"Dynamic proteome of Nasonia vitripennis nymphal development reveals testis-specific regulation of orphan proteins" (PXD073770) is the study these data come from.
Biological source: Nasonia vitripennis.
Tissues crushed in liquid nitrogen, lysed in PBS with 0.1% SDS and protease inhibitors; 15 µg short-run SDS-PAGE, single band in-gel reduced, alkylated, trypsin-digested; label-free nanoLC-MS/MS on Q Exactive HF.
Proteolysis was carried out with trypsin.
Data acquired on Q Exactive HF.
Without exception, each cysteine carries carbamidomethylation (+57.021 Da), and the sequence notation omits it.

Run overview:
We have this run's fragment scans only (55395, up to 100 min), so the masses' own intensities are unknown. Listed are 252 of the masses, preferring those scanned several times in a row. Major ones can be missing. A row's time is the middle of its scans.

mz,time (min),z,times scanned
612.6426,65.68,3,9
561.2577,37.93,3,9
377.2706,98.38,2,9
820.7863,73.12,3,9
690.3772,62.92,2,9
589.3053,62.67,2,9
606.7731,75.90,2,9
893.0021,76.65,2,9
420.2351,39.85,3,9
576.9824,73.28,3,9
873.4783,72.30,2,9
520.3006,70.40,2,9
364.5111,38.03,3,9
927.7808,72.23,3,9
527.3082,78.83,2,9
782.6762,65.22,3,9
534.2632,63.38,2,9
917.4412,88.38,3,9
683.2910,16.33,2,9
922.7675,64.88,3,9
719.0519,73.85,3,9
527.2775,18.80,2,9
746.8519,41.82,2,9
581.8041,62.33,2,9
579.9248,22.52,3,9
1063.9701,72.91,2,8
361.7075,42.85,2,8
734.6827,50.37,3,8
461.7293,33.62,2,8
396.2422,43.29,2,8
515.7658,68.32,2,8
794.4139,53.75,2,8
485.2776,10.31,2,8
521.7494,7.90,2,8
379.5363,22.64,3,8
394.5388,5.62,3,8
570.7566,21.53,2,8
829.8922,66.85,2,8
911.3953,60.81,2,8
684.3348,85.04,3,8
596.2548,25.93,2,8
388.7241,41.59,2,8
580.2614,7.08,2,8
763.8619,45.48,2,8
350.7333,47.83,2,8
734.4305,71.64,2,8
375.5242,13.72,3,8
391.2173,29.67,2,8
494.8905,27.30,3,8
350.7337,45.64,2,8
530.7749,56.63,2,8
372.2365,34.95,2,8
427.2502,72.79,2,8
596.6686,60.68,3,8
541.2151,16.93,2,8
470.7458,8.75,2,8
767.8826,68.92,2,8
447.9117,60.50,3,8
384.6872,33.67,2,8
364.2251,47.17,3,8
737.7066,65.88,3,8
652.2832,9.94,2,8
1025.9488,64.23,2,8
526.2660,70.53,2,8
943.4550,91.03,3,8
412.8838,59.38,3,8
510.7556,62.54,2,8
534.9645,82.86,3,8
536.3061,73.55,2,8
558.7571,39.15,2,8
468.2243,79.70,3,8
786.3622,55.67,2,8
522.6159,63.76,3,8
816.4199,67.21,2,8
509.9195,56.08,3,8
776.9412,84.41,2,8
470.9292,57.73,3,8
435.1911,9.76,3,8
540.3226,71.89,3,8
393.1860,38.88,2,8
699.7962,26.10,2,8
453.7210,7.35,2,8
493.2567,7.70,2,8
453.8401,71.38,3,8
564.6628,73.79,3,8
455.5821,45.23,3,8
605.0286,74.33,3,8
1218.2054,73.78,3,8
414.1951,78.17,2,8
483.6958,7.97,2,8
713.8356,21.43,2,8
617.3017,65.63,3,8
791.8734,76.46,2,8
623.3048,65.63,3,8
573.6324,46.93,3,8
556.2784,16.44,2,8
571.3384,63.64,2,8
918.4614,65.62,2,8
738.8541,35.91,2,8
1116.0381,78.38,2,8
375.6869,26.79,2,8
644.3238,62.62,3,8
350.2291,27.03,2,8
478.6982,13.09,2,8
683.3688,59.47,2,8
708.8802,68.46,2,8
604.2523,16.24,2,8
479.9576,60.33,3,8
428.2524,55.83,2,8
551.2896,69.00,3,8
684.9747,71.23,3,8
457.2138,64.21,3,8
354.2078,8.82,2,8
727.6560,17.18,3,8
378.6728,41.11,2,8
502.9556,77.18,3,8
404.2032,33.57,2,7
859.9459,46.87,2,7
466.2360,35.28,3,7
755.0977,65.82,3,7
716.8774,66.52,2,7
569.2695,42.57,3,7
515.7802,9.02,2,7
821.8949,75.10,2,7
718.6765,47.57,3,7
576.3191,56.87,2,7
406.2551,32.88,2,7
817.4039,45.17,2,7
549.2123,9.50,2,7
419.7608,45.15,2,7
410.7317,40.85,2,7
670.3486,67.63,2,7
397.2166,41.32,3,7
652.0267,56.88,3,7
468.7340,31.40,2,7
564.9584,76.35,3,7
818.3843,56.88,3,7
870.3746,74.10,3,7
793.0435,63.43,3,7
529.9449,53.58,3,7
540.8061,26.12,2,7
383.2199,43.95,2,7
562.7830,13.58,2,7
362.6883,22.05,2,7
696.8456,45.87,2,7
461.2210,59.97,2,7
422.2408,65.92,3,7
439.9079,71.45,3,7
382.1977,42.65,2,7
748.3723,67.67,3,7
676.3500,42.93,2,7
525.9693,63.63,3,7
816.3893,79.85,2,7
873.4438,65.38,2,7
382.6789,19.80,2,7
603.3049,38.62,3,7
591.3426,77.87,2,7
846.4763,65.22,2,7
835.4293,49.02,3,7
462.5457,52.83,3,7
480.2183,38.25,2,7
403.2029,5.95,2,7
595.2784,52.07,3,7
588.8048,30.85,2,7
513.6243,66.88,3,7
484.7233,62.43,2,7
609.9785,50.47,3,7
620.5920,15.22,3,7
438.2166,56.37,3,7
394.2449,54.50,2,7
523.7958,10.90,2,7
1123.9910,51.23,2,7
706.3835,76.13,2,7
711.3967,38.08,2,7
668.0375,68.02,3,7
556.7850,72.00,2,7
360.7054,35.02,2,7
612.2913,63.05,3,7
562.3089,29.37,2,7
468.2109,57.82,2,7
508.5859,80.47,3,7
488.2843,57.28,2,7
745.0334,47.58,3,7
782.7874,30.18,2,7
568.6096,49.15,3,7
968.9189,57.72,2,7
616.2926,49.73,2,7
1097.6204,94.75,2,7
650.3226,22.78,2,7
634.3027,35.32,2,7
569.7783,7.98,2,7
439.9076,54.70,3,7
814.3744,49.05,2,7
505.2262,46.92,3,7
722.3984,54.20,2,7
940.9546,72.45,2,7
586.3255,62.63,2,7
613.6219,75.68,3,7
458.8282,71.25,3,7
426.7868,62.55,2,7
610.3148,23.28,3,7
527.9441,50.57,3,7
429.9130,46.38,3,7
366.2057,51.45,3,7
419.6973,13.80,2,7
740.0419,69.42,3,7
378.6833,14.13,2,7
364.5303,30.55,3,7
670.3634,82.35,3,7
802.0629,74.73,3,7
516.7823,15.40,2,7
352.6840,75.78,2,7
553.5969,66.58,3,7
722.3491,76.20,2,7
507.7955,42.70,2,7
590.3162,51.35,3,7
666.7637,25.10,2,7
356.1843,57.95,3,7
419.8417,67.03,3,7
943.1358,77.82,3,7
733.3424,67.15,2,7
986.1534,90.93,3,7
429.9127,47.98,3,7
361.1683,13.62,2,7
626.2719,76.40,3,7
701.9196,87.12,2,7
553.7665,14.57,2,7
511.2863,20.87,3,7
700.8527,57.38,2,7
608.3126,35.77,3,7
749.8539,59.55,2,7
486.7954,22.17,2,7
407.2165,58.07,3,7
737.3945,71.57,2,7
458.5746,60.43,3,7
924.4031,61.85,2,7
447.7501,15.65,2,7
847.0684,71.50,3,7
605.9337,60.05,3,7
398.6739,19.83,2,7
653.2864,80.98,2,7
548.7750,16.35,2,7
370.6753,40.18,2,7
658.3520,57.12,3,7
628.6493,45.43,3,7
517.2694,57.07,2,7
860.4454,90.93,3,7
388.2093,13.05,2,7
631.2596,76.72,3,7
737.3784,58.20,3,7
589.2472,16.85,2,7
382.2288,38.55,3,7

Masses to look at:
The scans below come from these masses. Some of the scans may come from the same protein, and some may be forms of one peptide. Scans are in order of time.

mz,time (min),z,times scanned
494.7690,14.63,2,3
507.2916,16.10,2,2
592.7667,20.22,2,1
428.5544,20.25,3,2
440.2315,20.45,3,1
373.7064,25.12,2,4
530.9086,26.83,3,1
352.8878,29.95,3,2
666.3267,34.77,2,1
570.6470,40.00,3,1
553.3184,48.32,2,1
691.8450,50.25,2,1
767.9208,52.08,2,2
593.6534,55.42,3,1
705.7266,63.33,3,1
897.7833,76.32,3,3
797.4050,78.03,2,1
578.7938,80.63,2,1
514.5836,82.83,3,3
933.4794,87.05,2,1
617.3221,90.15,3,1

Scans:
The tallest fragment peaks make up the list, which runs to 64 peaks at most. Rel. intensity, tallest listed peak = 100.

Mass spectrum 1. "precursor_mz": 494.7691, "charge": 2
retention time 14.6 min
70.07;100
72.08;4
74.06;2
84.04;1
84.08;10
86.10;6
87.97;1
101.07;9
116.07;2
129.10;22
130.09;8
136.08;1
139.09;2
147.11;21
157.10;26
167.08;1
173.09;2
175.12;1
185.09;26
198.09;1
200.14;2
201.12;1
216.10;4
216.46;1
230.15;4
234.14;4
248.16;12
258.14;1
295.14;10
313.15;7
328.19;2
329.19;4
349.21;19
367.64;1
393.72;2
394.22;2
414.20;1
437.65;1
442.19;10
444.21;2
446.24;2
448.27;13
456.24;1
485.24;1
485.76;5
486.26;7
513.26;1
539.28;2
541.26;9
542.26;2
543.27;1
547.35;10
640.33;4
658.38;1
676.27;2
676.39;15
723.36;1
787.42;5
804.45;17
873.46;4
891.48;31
Suggested sequence: PSQEVVTTK - 0.99
Fragment annotation:
m/z 70.07: P immonium
m/z 72.08: V immonium
m/z 74.06: T immonium
m/z 84.04: E-H2O immonium
m/z 84.08: K-NH3 immonium
m/z 101.07: Q immonium
m/z 129.10: y1-H2O+
m/z 130.09: y1-NH3+
m/z 147.11: y1+
m/z 157.10: a2+
m/z 167.08: b2-H2O+
m/z 185.09: b2+
m/z 198.09: internal-SQ-H2O
m/z 201.12: internal-VT
m/z 216.10: internal-SQ
m/z 230.15: y2-H2O+
m/z 248.16: y2+
m/z 295.14: b3-H2O+
m/z 313.15: b3+
m/z 328.19: internal-EVV
m/z 349.21: y3+
m/z 393.72: y7-H2O++
m/z 414.20: a4+
m/z 442.19: b4+
m/z 444.21: internal-SQEV
m/z 446.24: y8++
m/z 448.27: y4+
m/z 485.76: precursor-H2O++
m/z 486.26: precursor-NH3++
m/z 513.26: a5+
m/z 541.26: b5+
m/z 547.35: y5+
m/z 640.33: b6+
m/z 658.38: y6-H2O+
m/z 676.39: y6+
m/z 723.36: b7-H2O+
m/z 787.42: y7-NH3+
m/z 804.45: y7+
m/z 873.46: y8-H2O+
m/z 891.48: y8+

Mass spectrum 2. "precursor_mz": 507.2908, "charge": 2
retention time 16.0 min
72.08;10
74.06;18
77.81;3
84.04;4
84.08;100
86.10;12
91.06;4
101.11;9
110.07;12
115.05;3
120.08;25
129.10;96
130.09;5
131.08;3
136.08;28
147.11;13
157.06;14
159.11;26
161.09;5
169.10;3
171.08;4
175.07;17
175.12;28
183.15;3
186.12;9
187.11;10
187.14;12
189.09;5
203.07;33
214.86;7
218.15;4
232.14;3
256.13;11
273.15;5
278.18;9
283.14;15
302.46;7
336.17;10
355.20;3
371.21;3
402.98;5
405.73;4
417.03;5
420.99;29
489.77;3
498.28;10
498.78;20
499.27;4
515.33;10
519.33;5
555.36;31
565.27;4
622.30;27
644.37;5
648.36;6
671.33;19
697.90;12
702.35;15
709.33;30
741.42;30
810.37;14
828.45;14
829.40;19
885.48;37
Suggested sequence: KGSPEQVLR - 0.99
Fragment annotation:
m/z 72.08: V immonium
m/z 84.04: E-H2O immonium
m/z 84.08: K-NH3 immonium
m/z 86.10: L/I immonium
m/z 101.11: a1+
m/z 169.10: b2-NH3+
m/z 175.12: y1+
m/z 186.12: b2+
m/z 256.13: b3-NH3+
m/z 273.15: b3+
m/z 371.21: y6++
m/z 405.73: y7-H2O++
m/z 498.28: precursor-H2O++
m/z 498.78: precursor-NH3++
m/z 515.33: y4+
m/z 644.37: y5+
m/z 741.42: y6+
m/z 828.45: y7+
m/z 885.48: y8+
Probable co-eluting peptide: SDTSGNFER, 2+, precursor 506.72. Ions: b2+ 203.07, y4+ 565.27, y5+ 622.30, y6+ 709.33, y7+ 810.37

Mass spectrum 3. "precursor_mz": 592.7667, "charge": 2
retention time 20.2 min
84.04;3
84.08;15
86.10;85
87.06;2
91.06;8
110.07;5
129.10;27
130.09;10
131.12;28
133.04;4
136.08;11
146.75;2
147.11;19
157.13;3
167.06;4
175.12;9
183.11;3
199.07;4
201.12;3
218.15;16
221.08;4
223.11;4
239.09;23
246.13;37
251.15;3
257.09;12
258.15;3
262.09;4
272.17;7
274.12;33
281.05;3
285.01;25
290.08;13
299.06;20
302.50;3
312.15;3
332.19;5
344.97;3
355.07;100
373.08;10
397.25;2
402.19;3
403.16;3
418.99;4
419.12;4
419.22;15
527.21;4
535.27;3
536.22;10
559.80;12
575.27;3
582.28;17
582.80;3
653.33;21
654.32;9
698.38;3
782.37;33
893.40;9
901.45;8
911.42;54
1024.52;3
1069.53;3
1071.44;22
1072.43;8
Suggested sequence: ICEEAYSNAK - 0.99
Fragment annotation:
m/z 84.04: E-H2O immonium
m/z 84.08: K-NH3 immonium
m/z 86.10: L/I immonium
m/z 87.06: N immonium
m/z 129.10: y1-H2O+
m/z 130.09: y1-NH3+
m/z 133.04: C(cam) immonium
m/z 136.08: Y immonium
m/z 147.11: y1+
m/z 201.12: y2-NH3+
m/z 218.15: y2+
m/z 246.13: a2+
m/z 262.09: internal-CE-CO
m/z 274.12: b2+
m/z 290.08: internal-CE
m/z 332.19: y3+
m/z 403.16: b3+
m/z 419.12: internal-CEE
m/z 419.22: y4+
m/z 527.21: y9-H2O++
m/z 536.22: y9++
m/z 582.28: y5+
m/z 653.33: y6+
m/z 782.37: y7+
m/z 893.40: y8-H2O+
m/z 911.42: y8+
m/z 1071.44: y9+

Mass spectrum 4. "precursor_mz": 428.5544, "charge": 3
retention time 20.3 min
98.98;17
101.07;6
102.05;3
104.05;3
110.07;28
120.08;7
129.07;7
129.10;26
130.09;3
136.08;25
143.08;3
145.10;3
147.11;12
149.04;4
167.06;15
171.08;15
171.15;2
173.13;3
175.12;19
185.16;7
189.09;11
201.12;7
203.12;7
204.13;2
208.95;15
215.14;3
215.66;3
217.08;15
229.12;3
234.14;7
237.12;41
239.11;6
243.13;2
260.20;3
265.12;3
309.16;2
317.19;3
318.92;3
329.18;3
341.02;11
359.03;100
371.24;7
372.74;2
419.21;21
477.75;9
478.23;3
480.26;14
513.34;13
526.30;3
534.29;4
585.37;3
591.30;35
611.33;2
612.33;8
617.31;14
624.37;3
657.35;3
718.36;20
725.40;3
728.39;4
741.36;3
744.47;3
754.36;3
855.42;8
Suggested sequence: TDLVHTHYAAR - 0.99
Fragment annotation:
m/z 110.07: H immonium
m/z 136.08: Y immonium
m/z 175.12: y1+
m/z 189.09: a2+
m/z 217.08: b2+
m/z 309.16: y5++
m/z 317.19: y3+
m/z 419.21: y7-H2O++
m/z 477.75: y8++
m/z 480.26: y4+
m/z 534.29: y9++
m/z 617.31: y5+
m/z 718.36: y6+
m/z 855.42: y7+

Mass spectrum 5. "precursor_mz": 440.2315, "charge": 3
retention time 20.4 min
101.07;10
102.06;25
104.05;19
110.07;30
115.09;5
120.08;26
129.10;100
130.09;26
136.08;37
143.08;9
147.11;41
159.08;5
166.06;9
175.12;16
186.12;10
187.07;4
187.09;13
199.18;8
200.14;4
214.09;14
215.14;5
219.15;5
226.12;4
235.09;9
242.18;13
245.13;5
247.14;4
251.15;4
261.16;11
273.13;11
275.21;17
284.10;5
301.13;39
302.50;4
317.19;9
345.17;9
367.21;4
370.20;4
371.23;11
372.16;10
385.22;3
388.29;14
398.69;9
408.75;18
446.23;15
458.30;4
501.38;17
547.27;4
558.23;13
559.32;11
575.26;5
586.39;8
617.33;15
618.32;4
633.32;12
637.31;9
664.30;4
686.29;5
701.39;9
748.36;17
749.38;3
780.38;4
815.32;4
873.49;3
Suggested sequence: HLHTEAALEAAR - 0.90
Fragment annotation:
m/z 102.06: E immonium
m/z 110.07: H immonium
m/z 175.12: y1+
m/z 245.13: b4++
m/z 251.15: b2+
m/z 317.19: y3+
m/z 345.17: b6++
m/z 370.20: b3-H2O+
m/z 446.23: y4+
m/z 559.32: y5+
m/z 701.39: y7+

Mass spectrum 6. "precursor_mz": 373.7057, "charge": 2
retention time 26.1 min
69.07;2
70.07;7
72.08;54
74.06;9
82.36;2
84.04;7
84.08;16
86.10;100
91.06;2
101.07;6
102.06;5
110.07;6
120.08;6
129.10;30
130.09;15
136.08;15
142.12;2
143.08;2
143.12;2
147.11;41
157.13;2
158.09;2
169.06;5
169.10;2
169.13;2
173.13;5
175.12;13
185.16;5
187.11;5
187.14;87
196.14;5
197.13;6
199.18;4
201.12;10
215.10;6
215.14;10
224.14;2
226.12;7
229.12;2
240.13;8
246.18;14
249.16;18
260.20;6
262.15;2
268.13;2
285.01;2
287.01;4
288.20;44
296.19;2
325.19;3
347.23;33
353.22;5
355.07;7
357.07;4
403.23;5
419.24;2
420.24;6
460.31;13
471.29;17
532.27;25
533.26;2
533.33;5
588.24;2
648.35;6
Suggested sequence: TLEAANK - 0.85; or something else - 0.15
Fragment annotation:
m/z 74.06: a1+
m/z 84.04: E-H2O immonium
m/z 84.08: K-NH3 immonium
m/z 86.10: L/I immonium
m/z 102.06: E immonium
m/z 129.10: y1-H2O+
m/z 130.09: y1-NH3+
m/z 143.08: internal-AA
m/z 147.11: y1+
m/z 187.14: a2+
m/z 197.13: b2-H2O+
m/z 215.14: b2+
m/z 403.23: y4+
m/z 532.27: y5+

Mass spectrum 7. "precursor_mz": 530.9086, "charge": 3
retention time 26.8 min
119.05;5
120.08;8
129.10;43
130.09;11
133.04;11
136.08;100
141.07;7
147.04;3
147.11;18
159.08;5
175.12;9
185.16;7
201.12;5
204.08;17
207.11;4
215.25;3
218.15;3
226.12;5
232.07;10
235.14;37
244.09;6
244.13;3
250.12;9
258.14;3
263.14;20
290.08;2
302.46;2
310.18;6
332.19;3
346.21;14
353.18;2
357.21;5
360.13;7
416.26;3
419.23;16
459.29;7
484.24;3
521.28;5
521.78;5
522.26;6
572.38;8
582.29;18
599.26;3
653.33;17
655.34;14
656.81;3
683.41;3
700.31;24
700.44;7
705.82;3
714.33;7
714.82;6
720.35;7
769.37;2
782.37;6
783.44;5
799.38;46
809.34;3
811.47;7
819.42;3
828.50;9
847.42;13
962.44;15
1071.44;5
Against scan 3, this peptide measures about 406.19 Da heavier. Recurring here: scan 3's y1+, y2+, y3+, y4+, y5+, y6+, y7+ and y9+. Moved by the same mass: that scan's b3+ to 809.34 (b6+ here).
Suggested sequence: YDKICEEAYSNAK - 0.99
Fragment annotation:
m/z 129.10: y1-H2O+
m/z 130.09: y1-NH3+
m/z 133.04: C(cam) immonium
m/z 136.08: Y immonium
m/z 147.11: y1+
m/z 201.12: y2-NH3+
m/z 218.15: y2+
m/z 332.19: y3+
m/z 357.21: internal-DKI
m/z 419.23: y4+
m/z 582.29: y5+
m/z 653.33: y6+
m/z 656.81: y11++
m/z 705.82: y12-NH3++
m/z 714.33: y12++
m/z 782.37: y7+
m/z 809.34: b6+
m/z 1071.44: y9+
Probable co-eluting peptide: CAQQLLAQK, 2+, precursor 530.28. Ions: b2+ 232.07, y3+ 346.21, b3+ 360.13, y4+ 459.29, y5+ 572.38, y6+ 700.44

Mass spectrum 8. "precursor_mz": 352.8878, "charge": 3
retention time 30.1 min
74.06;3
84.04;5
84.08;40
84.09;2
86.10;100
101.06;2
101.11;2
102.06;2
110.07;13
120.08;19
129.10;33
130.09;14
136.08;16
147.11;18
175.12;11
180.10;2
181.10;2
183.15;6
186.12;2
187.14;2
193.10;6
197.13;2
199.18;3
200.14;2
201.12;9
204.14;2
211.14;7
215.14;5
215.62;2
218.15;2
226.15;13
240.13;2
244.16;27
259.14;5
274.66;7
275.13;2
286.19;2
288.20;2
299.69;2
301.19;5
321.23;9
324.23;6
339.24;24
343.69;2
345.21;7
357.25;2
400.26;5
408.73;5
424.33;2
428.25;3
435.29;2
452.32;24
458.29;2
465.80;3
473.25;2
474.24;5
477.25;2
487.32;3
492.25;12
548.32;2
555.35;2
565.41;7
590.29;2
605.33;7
Suggested sequence: KPLILM(ox)TPK - 0.99
Fragment annotation:
m/z 74.06: y1++
m/z 84.08: K-NH3 immonium
m/z 86.10: L/I immonium
m/z 101.11: a1+
m/z 129.10: y1-H2O+
m/z 130.09: y1-NH3+
m/z 147.11: y1+
m/z 183.15: internal-PL-CO
m/z 211.14: internal-PL
m/z 218.15: b4-NH3++
m/z 226.15: b2+
m/z 244.16: y2+
m/z 321.23: b3-H2O+
m/z 324.23: internal-PLI
m/z 339.24: b3+
m/z 345.21: y3+
m/z 424.33: a4+
m/z 428.25: y4-CH4SO+
m/z 435.29: b4-NH3+
m/z 452.32: b4+
m/z 474.24: y4-H2O+
m/z 492.25: y4+
m/z 565.41: b5+
m/z 605.33: y5+

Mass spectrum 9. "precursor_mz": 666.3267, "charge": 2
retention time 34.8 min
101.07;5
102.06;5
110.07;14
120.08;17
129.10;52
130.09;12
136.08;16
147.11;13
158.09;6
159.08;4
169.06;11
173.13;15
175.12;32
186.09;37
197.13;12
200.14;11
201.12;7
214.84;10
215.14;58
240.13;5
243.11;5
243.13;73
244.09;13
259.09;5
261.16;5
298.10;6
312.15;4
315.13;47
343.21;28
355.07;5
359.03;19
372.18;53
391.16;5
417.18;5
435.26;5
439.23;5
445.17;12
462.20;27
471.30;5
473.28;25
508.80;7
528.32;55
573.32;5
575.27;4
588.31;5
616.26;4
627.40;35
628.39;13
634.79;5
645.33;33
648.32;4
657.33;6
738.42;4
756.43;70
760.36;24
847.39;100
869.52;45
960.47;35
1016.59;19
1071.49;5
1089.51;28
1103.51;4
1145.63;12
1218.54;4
Suggested sequence: LEEISDGDAQVR - 0.99
Fragment annotation:
m/z 101.07: Q immonium
m/z 102.06: E immonium
m/z 158.09: y1-NH3+
m/z 175.12: y1+
m/z 215.14: a2+
m/z 243.13: b2+
m/z 244.09: internal-GDA
m/z 372.18: b3+
m/z 473.28: y4+
m/z 588.31: y5+
m/z 645.33: y6+
m/z 760.36: y7+
m/z 847.39: y8+
m/z 960.47: y9+
m/z 1071.49: y10-H2O+
m/z 1089.51: y10+
m/z 1218.54: y11+
Probable co-eluting peptide: ANEFIEVGKPAR, 2+, precursor 665.86. Ions: b2+ 186.09, b3+ 315.13, y3+ 343.21, b4+ 462.20, y5+ 528.32, y6+ 627.40, y7+ 756.43, y8+ 869.52, y9+ 1016.59, y10+ 1145.63

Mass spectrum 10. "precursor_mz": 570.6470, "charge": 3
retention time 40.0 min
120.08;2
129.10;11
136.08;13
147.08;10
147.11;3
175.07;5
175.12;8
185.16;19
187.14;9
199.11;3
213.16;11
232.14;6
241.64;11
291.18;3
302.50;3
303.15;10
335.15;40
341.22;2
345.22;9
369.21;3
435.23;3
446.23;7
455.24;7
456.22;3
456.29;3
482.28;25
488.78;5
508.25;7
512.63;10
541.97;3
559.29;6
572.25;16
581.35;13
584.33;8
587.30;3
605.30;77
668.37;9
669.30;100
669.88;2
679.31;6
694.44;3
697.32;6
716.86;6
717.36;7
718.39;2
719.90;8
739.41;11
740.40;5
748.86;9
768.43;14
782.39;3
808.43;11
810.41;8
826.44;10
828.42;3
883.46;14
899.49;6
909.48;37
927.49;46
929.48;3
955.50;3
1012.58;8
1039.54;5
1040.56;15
Suggested sequence: SSPTGIKEDTLVHIGR - 0.99
Fragment annotation:
m/z 147.08: a2+
m/z 175.07: b2+
m/z 175.12: y1+
m/z 232.14: y2+
m/z 241.64: y4++
m/z 291.18: y5++
m/z 345.22: y3+
m/z 482.28: y4+
m/z 512.63: y14+++
m/z 581.35: y5+
m/z 584.33: y10++
m/z 694.44: y6+
m/z 719.90: y13++
m/z 768.43: y14++
m/z 1039.54: y9+
Probable co-eluting peptide: VLSRPDASTLPSM(ox)YR, 3+, precursor 570.29. Ions: b2+ 213.16, b4+ 456.29, y4+ 572.25, b6+ 668.37, y5+ 669.30, b7+ 739.41, y6+ 782.39, b8+ 826.44, b9+ 927.49

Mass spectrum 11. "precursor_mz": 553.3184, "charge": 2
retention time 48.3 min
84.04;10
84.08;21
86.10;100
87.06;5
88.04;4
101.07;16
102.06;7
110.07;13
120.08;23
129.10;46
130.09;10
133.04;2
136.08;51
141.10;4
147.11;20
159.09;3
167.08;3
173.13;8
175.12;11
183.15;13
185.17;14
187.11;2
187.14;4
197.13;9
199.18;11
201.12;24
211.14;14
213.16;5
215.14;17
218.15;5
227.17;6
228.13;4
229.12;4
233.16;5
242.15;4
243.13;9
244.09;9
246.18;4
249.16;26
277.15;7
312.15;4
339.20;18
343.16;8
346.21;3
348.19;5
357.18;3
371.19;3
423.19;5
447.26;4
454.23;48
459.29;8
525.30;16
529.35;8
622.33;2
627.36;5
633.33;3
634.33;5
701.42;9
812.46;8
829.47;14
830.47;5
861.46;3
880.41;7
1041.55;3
Suggested sequence: LYQEILQAK - 0.99
Fragment annotation:
m/z 84.04: E-H2O immonium
m/z 84.08: K-NH3 immonium
m/z 86.10: L/I immonium
m/z 101.07: Q immonium
m/z 102.06: E immonium
m/z 129.10: y1-H2O+
m/z 130.09: y1-NH3+
m/z 136.08: Y immonium
m/z 147.11: y1+
m/z 201.12: y2-NH3+
m/z 218.15: y2+
m/z 249.16: a2+
m/z 277.15: b2+
m/z 346.21: y3+
m/z 371.19: internal-QEI
m/z 459.29: y4+
m/z 701.42: y6+
m/z 812.46: y7-NH3+
m/z 829.47: y7+

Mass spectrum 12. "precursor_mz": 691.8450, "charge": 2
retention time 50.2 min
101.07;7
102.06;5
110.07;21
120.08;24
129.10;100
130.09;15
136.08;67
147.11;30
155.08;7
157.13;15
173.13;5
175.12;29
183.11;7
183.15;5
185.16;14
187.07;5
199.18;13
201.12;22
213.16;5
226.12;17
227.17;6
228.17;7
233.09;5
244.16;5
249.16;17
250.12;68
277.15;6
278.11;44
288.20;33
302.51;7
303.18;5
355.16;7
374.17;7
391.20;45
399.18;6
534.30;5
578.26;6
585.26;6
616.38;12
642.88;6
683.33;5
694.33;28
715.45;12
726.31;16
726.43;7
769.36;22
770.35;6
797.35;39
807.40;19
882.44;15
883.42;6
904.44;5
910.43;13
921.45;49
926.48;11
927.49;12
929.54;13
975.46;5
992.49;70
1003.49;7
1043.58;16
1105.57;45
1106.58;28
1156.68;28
Suggested sequence: NYLANLNNYQR - 0.99
Fragment annotation:
m/z 101.07: Q immonium
m/z 136.08: Y immonium
m/z 175.12: y1+
m/z 249.16: internal-YL-CO
m/z 250.12: a2+
m/z 277.15: internal-YL
m/z 278.11: b2+
m/z 303.18: y2+
m/z 374.17: b3-NH3+
m/z 391.20: b3+
m/z 683.33: precursor-NH3++
m/z 694.33: y5+
m/z 807.40: y6+
m/z 921.45: y7+
m/z 975.46: y8-NH3+
m/z 992.49: y8+
m/z 1105.57: y9+

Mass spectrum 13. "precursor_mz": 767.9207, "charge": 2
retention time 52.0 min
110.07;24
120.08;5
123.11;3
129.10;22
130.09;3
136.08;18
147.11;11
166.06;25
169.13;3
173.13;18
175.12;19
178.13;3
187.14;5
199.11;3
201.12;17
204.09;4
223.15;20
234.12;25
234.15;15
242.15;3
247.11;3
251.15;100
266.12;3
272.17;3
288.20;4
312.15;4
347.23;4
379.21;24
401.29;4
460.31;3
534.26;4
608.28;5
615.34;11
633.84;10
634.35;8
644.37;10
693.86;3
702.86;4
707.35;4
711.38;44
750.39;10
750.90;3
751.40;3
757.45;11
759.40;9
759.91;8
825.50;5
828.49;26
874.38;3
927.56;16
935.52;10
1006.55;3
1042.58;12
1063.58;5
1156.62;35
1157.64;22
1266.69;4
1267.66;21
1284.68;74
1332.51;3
Suggested sequence: LHQNDVAINELIR - 0.99
Fragment annotation:
m/z 110.07: H immonium
m/z 175.12: y1+
m/z 223.15: a2+
m/z 251.15: b2+
m/z 266.12: internal-HQ
m/z 288.20: y2+
m/z 379.21: b3+
m/z 401.29: y3+
m/z 608.28: b5+
m/z 633.84: y11-H2O++
m/z 644.37: y5+
m/z 702.86: y12-NH3++
m/z 707.35: b6+
m/z 711.38: y12++
m/z 757.45: y6+
m/z 759.40: precursor-NH3++
m/z 828.49: y7+
m/z 927.56: y8+
m/z 1042.58: y9+
m/z 1156.62: y10+
m/z 1266.69: y11-H2O+
m/z 1267.66: y11-NH3+
m/z 1284.68: y11+

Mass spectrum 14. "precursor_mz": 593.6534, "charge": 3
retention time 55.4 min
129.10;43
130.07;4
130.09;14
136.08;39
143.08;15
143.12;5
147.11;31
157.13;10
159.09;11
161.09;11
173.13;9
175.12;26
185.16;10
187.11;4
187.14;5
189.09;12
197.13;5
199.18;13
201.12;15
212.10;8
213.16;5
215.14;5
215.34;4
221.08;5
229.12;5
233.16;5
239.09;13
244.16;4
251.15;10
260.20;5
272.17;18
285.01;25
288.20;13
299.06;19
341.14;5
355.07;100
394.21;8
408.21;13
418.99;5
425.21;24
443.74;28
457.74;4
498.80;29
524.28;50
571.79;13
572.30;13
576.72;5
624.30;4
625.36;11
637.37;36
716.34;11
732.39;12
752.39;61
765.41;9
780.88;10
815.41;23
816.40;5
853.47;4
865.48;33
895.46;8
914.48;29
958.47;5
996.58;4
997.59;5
Suggested sequence: STFHKDVVIDIVSYR - 0.99
Fragment annotation:
m/z 136.08: Y immonium
m/z 161.09: a2+
m/z 175.12: y1+
m/z 189.09: b2+
m/z 408.21: b7++
m/z 425.21: y3+
m/z 457.74: b8++
m/z 524.28: y4+
m/z 571.79: b10++
m/z 637.37: y5+
m/z 716.34: b6+
m/z 752.39: y6+
m/z 815.41: b7+
m/z 865.48: y7+
m/z 914.48: b8+

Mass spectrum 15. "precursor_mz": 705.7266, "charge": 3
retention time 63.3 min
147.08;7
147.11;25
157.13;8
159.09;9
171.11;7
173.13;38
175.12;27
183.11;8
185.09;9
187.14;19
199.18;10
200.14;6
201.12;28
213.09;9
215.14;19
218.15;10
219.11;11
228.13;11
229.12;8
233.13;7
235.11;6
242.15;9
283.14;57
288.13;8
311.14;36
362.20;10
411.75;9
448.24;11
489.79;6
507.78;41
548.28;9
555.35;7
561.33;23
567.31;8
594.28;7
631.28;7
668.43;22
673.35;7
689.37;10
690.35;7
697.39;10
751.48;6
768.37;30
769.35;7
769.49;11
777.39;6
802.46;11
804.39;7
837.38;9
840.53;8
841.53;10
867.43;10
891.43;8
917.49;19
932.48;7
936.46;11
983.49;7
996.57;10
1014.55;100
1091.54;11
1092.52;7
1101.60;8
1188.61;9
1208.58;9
Suggested sequence: KLIEALTASSSPDLQLTEAK - 0.99
Fragment annotation:
m/z 147.11: y1+
m/z 185.09: internal-SP
m/z 187.14: internal-LT-CO
m/z 200.14: y2-H2O+
m/z 201.12: y2-NH3+
m/z 213.09: internal-PD
m/z 215.14: internal-LT
m/z 218.15: y2+
m/z 229.12: internal-DL
m/z 242.15: internal-LQ
m/z 411.75: b8-H2O++
m/z 448.24: y4+
m/z 507.78: y9++
m/z 555.35: b5+
m/z 561.33: y5+
m/z 567.31: internal-PDLQL
m/z 668.43: b6+
m/z 689.37: y6+
m/z 751.48: b7-H2O+
m/z 769.49: b7+
m/z 802.46: y7+
m/z 840.53: b8+
m/z 917.49: y8+
m/z 996.57: b10-H2O+
m/z 1014.55: y9+
m/z 1101.60: b11+
m/z 1188.61: y11+

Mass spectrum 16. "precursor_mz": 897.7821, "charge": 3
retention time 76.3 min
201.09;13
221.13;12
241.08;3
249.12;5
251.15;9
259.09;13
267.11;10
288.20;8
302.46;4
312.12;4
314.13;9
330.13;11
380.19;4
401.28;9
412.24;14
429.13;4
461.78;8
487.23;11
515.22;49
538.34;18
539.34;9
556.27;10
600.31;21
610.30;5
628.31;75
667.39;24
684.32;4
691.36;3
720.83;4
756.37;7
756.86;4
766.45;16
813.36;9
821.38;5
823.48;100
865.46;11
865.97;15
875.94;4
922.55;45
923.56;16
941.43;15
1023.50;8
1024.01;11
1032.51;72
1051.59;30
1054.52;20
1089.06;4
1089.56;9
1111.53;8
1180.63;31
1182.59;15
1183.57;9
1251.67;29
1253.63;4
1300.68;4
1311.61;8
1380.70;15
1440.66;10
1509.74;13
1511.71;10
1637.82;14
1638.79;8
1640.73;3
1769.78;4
Suggested sequence: TFEHIPSEIGAEEAEEVGVEHLLR - 0.99
Fragment annotation:
m/z 201.09: internal-AE
m/z 221.13: a2+
m/z 241.08: internal-EE-H2O
m/z 249.12: b2+
m/z 251.15: internal-HI
m/z 259.09: internal-EE
m/z 267.11: internal-EH
m/z 288.20: y2+
m/z 312.12: internal-AEE-H2O
m/z 314.13: internal-PSE
m/z 330.13: internal-AEE
m/z 380.19: internal-EHI
m/z 401.28: y3+
m/z 412.24: y7++
m/z 461.78: y8++
m/z 487.23: a4+
m/z 515.22: b4+
m/z 538.34: y4+
m/z 556.27: b10++
m/z 600.31: a5+
m/z 610.30: b5-H2O+
m/z 628.31: b5+
m/z 667.39: y5+
m/z 720.83: b13++
m/z 756.37: b14++
m/z 766.45: y6+
m/z 823.48: y7+
m/z 875.94: y16++
m/z 922.55: y8+
m/z 941.43: b8+
m/z 1023.50: y19-H2O++
m/z 1024.01: y19-NH3++
m/z 1032.51: y19++
m/z 1051.59: y9+
m/z 1054.52: b9+
m/z 1089.06: y20++
m/z 1089.56: y20++ isotope
m/z 1111.53: b10+
m/z 1180.63: y10+
m/z 1182.59: b11+
m/z 1251.67: y11+
m/z 1311.61: b12+
m/z 1380.70: y12+
m/z 1440.66: b13+
m/z 1509.74: y13+
m/z 1511.71: b14+
m/z 1637.82: y15+
m/z 1640.73: b15+
m/z 1769.78: b16+

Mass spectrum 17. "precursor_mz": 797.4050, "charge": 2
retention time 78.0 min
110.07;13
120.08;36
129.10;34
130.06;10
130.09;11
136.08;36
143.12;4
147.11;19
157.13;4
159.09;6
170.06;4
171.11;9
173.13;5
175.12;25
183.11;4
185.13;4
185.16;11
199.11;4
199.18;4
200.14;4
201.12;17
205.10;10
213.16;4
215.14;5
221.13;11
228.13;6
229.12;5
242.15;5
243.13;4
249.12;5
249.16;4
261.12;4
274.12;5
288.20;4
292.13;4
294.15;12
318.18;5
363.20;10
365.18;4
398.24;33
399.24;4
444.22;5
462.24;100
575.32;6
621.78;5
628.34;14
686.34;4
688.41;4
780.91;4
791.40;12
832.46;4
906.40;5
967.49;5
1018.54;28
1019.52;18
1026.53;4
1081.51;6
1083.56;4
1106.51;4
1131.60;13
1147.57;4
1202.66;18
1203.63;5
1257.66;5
Suggested sequence: FGLEGCEILIPAM(ox)K - 0.99
Fragment annotation:
m/z 120.08: F immonium
m/z 129.10: y1-H2O+
m/z 130.09: y1-NH3+
m/z 147.11: y1+
m/z 205.10: b2+
m/z 294.15: y2+
m/z 318.18: b3+
m/z 365.18: y3+
m/z 398.24: y4-CH4SO+
m/z 462.24: y4+
m/z 575.32: y5+
m/z 688.41: y6+
m/z 906.40: b8+
m/z 1147.57: y10+

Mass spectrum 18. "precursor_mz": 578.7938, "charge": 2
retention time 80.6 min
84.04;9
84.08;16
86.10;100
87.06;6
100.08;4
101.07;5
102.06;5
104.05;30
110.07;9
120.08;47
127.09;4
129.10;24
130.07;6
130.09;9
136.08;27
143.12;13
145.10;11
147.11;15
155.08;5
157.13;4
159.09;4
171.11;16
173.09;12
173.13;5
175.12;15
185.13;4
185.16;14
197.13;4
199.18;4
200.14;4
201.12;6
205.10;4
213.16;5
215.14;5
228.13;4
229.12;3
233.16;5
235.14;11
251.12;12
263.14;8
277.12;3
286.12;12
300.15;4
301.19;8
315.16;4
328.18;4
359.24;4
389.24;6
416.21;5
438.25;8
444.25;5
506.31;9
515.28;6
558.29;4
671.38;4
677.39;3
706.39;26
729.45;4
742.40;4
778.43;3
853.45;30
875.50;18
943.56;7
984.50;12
Suggested sequence: ATMFEAFLAR - 0.99
Fragment annotation:
m/z 84.04: E-H2O immonium
m/z 86.10: L/I immonium
m/z 102.06: E immonium
m/z 104.05: M immonium
m/z 120.08: F immonium
m/z 145.10: a2+
m/z 155.08: b2-H2O+
m/z 157.13: internal-LA-CO
m/z 173.09: b2+
m/z 175.12: y1+
m/z 185.13: internal-LA
m/z 277.12: internal-FE
m/z 286.12: b3-H2O+
m/z 359.24: y3+
m/z 506.31: y4+
m/z 706.39: y6+
m/z 853.45: y7+
m/z 984.50: y8+

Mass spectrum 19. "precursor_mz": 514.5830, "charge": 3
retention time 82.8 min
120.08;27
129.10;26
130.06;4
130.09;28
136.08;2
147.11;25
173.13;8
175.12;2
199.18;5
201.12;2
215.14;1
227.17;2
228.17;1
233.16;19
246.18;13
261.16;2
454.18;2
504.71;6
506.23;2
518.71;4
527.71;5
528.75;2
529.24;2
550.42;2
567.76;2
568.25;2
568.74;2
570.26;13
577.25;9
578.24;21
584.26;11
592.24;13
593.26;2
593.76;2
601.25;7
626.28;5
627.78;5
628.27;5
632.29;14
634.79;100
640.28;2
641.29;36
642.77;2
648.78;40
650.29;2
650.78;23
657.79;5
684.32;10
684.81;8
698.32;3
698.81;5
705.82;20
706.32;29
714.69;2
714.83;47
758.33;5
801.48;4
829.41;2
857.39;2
Suggested sequence: unknown

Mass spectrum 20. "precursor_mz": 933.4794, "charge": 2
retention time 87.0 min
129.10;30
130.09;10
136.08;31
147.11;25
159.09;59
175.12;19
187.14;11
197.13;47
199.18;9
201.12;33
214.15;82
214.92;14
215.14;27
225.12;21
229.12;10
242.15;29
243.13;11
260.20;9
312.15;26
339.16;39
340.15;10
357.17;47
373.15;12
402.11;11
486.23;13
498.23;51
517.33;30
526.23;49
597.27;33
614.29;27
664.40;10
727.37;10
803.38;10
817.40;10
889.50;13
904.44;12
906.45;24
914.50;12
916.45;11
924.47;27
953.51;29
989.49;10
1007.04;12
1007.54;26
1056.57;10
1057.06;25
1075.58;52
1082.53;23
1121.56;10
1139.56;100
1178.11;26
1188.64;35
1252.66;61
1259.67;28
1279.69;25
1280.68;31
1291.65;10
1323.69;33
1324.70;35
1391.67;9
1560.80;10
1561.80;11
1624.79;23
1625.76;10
Suggested sequence: QIDWALGEAM(ox)AFGSLLK - 0.99
Fragment annotation:
m/z 129.10: y1-H2O+
m/z 130.09: y1-NH3+
m/z 147.11: y1+
m/z 159.09: W immonium
m/z 201.12: internal-SL
m/z 214.15: a2+
m/z 225.12: b2-NH3+
m/z 229.12: internal-ID
m/z 242.15: b2+
m/z 260.20: y2+
m/z 339.16: b3-H2O+
m/z 340.15: b3-NH3+
m/z 357.17: b3+
m/z 373.15: internal-DWA
m/z 486.23: internal-IDWA
m/z 517.33: y5+
m/z 526.23: b4-NH3+
m/z 597.27: b5-NH3+
m/z 614.29: b5+
m/z 664.40: y6+
m/z 727.37: b6+
m/z 924.47: precursor-H2O++
m/z 953.51: y9+
m/z 1082.53: y10+
m/z 1121.56: y11-H2O+
m/z 1139.56: y11+
m/z 1252.66: y12+
m/z 1323.69: y13+
m/z 1324.70: y13+ isotope
m/z 1624.79: y15+

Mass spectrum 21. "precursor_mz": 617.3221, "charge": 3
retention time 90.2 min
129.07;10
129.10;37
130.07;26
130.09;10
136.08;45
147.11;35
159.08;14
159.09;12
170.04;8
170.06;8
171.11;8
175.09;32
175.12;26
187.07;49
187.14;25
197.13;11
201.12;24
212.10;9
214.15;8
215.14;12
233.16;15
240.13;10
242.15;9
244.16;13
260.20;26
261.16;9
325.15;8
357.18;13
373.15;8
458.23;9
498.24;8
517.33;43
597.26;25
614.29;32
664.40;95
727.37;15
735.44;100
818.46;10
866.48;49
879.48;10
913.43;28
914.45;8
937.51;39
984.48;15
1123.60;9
Compared with scan 20, this peptide measures about 16.00 Da lighter. Recurring here: scan 20's b2+, b3+, b5+, b6+, y1+, y2+, y5+ and y6+. Moved by the same mass: scan 20's y9+ to 937.51.
Suggested sequence: QIDWALGEAMAFGSLLK - 0.99
Fragment annotation:
m/z 129.10: y1-H2O+
m/z 130.09: y1-NH3+
m/z 147.11: y1+
m/z 159.08: internal-GE-CO
m/z 159.09: W immonium
m/z 171.11: internal-LG
m/z 187.07: internal-GE
m/z 187.14: y3++
m/z 201.12: internal-SL
m/z 214.15: a2+
m/z 242.15: b2+
m/z 260.20: y2+
m/z 357.18: b3+
m/z 373.15: internal-DWA
m/z 517.33: y5+
m/z 597.26: b5-NH3+
m/z 614.29: b5+
m/z 664.40: y6+
m/z 727.37: b6+
m/z 735.44: y7+
m/z 866.48: y8+
m/z 913.43: b8+
m/z 937.51: y9+
m/z 984.48: b9+

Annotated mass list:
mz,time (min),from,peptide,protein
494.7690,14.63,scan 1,PSQEVVTTK,26S proteasome non-ATPase regulatory subunit 7 (A0A7M7H5H6)
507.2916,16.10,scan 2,KGSPEQVLR,2-oxoglutarate dehydrogenase complex component E1 (A0A7M7QUE5)
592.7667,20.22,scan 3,ICEEAYSNAK,2-oxoglutarate dehydrogenase complex component E1 (A0A7M7QUE5)
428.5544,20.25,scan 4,TDLVHTHYAAR,2-oxoglutarate dehydrogenase complex component E1 (A0A7M7QUE5)
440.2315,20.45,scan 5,HLHTEAALEAAR,Alpha-2-macroglobulin receptor-associated protein (A0A7M7M730)
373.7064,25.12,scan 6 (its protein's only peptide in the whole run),TLEAANK,Uncharacterized protein (A0A7M7T6F3) (rests on one peptide)
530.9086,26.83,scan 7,YDKICEEAYSNAK,2-oxoglutarate dehydrogenase complex component E1 (A0A7M7QUE5)
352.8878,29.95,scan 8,KPLILM(ox)TPK,2-oxoglutarate dehydrogenase complex component E1 (A0A7M7QUE5)
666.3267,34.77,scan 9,LEEISDGDAQVR,DHHA2 domain-containing protein (A0A7M7Q632)
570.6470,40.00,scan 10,SSPTGIKEDTLVHIGR,2-oxoglutarate dehydrogenase complex component E1 (A0A7M7QUE5)
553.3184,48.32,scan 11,LYQEILQAK,DHHA2 domain-containing protein (A0A7M7Q632)
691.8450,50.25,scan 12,NYLANLNNYQR,DHHA2 domain-containing protein (A0A7M7Q632)
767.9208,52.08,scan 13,LHQNDVAINELIR,26S proteasome non-ATPase regulatory subunit 7 (A0A7M7H5H6)
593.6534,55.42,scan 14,STFHKDVVIDIVSYR,2-oxoglutarate dehydrogenase complex component E1 (A0A7M7QUE5)
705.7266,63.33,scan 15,KLIEALTASSSPDLQLTEAK,DHHA2 domain-containing protein (A0A7M7Q632)
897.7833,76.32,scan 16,TFEHIPSEIGAEEAEEVGVEHLLR,26S proteasome non-ATPase regulatory subunit 7 (A0A7M7H5H6)
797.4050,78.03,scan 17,FGLEGCEILIPAM(ox)K,2-oxoglutarate dehydrogenase complex component E1 (A0A7M7QUE5)
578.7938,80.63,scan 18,ATMFEAFLAR,2-oxoglutarate dehydrogenase complex component E1 (A0A7M7QUE5)
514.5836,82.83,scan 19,not assigned,-
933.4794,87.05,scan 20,QIDWALGEAM(ox)AFGSLLK,2-oxoglutarate dehydrogenase complex component E1 (A0A7M7QUE5)
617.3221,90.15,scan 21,QIDWALGEAMAFGSLLK,2-oxoglutarate dehydrogenase complex component E1 (A0A7M7QUE5)

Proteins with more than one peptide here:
- Scans 1, 13 and 16: 3 peptides of 26S proteasome non-ATPase regulatory subunit 7 (100114199, A0A7M7H5H6). These scans cover residues 2-10, 104-116 and 157-180 of its 317 residues.
- Scans 2, 3, 4, 7, 8, 10, 14, 17, 18, 20 and 21: 10 peptides of 2-oxoglutarate dehydrogenase complex component E1 (A0A7M7QUE5). These scans cover residues 168-187, 275-284, 292-305, 508-522, 575-587, 614-629, 662-678 and 863-871 of its 1027 residues.
- Scans 9, 11, 12 and 15: 4 peptides of DHHA2 domain-containing protein (A0A7M7Q632). These scans cover residues 10-20, 208-219, 222-230 and 315-334 of its 369 residues.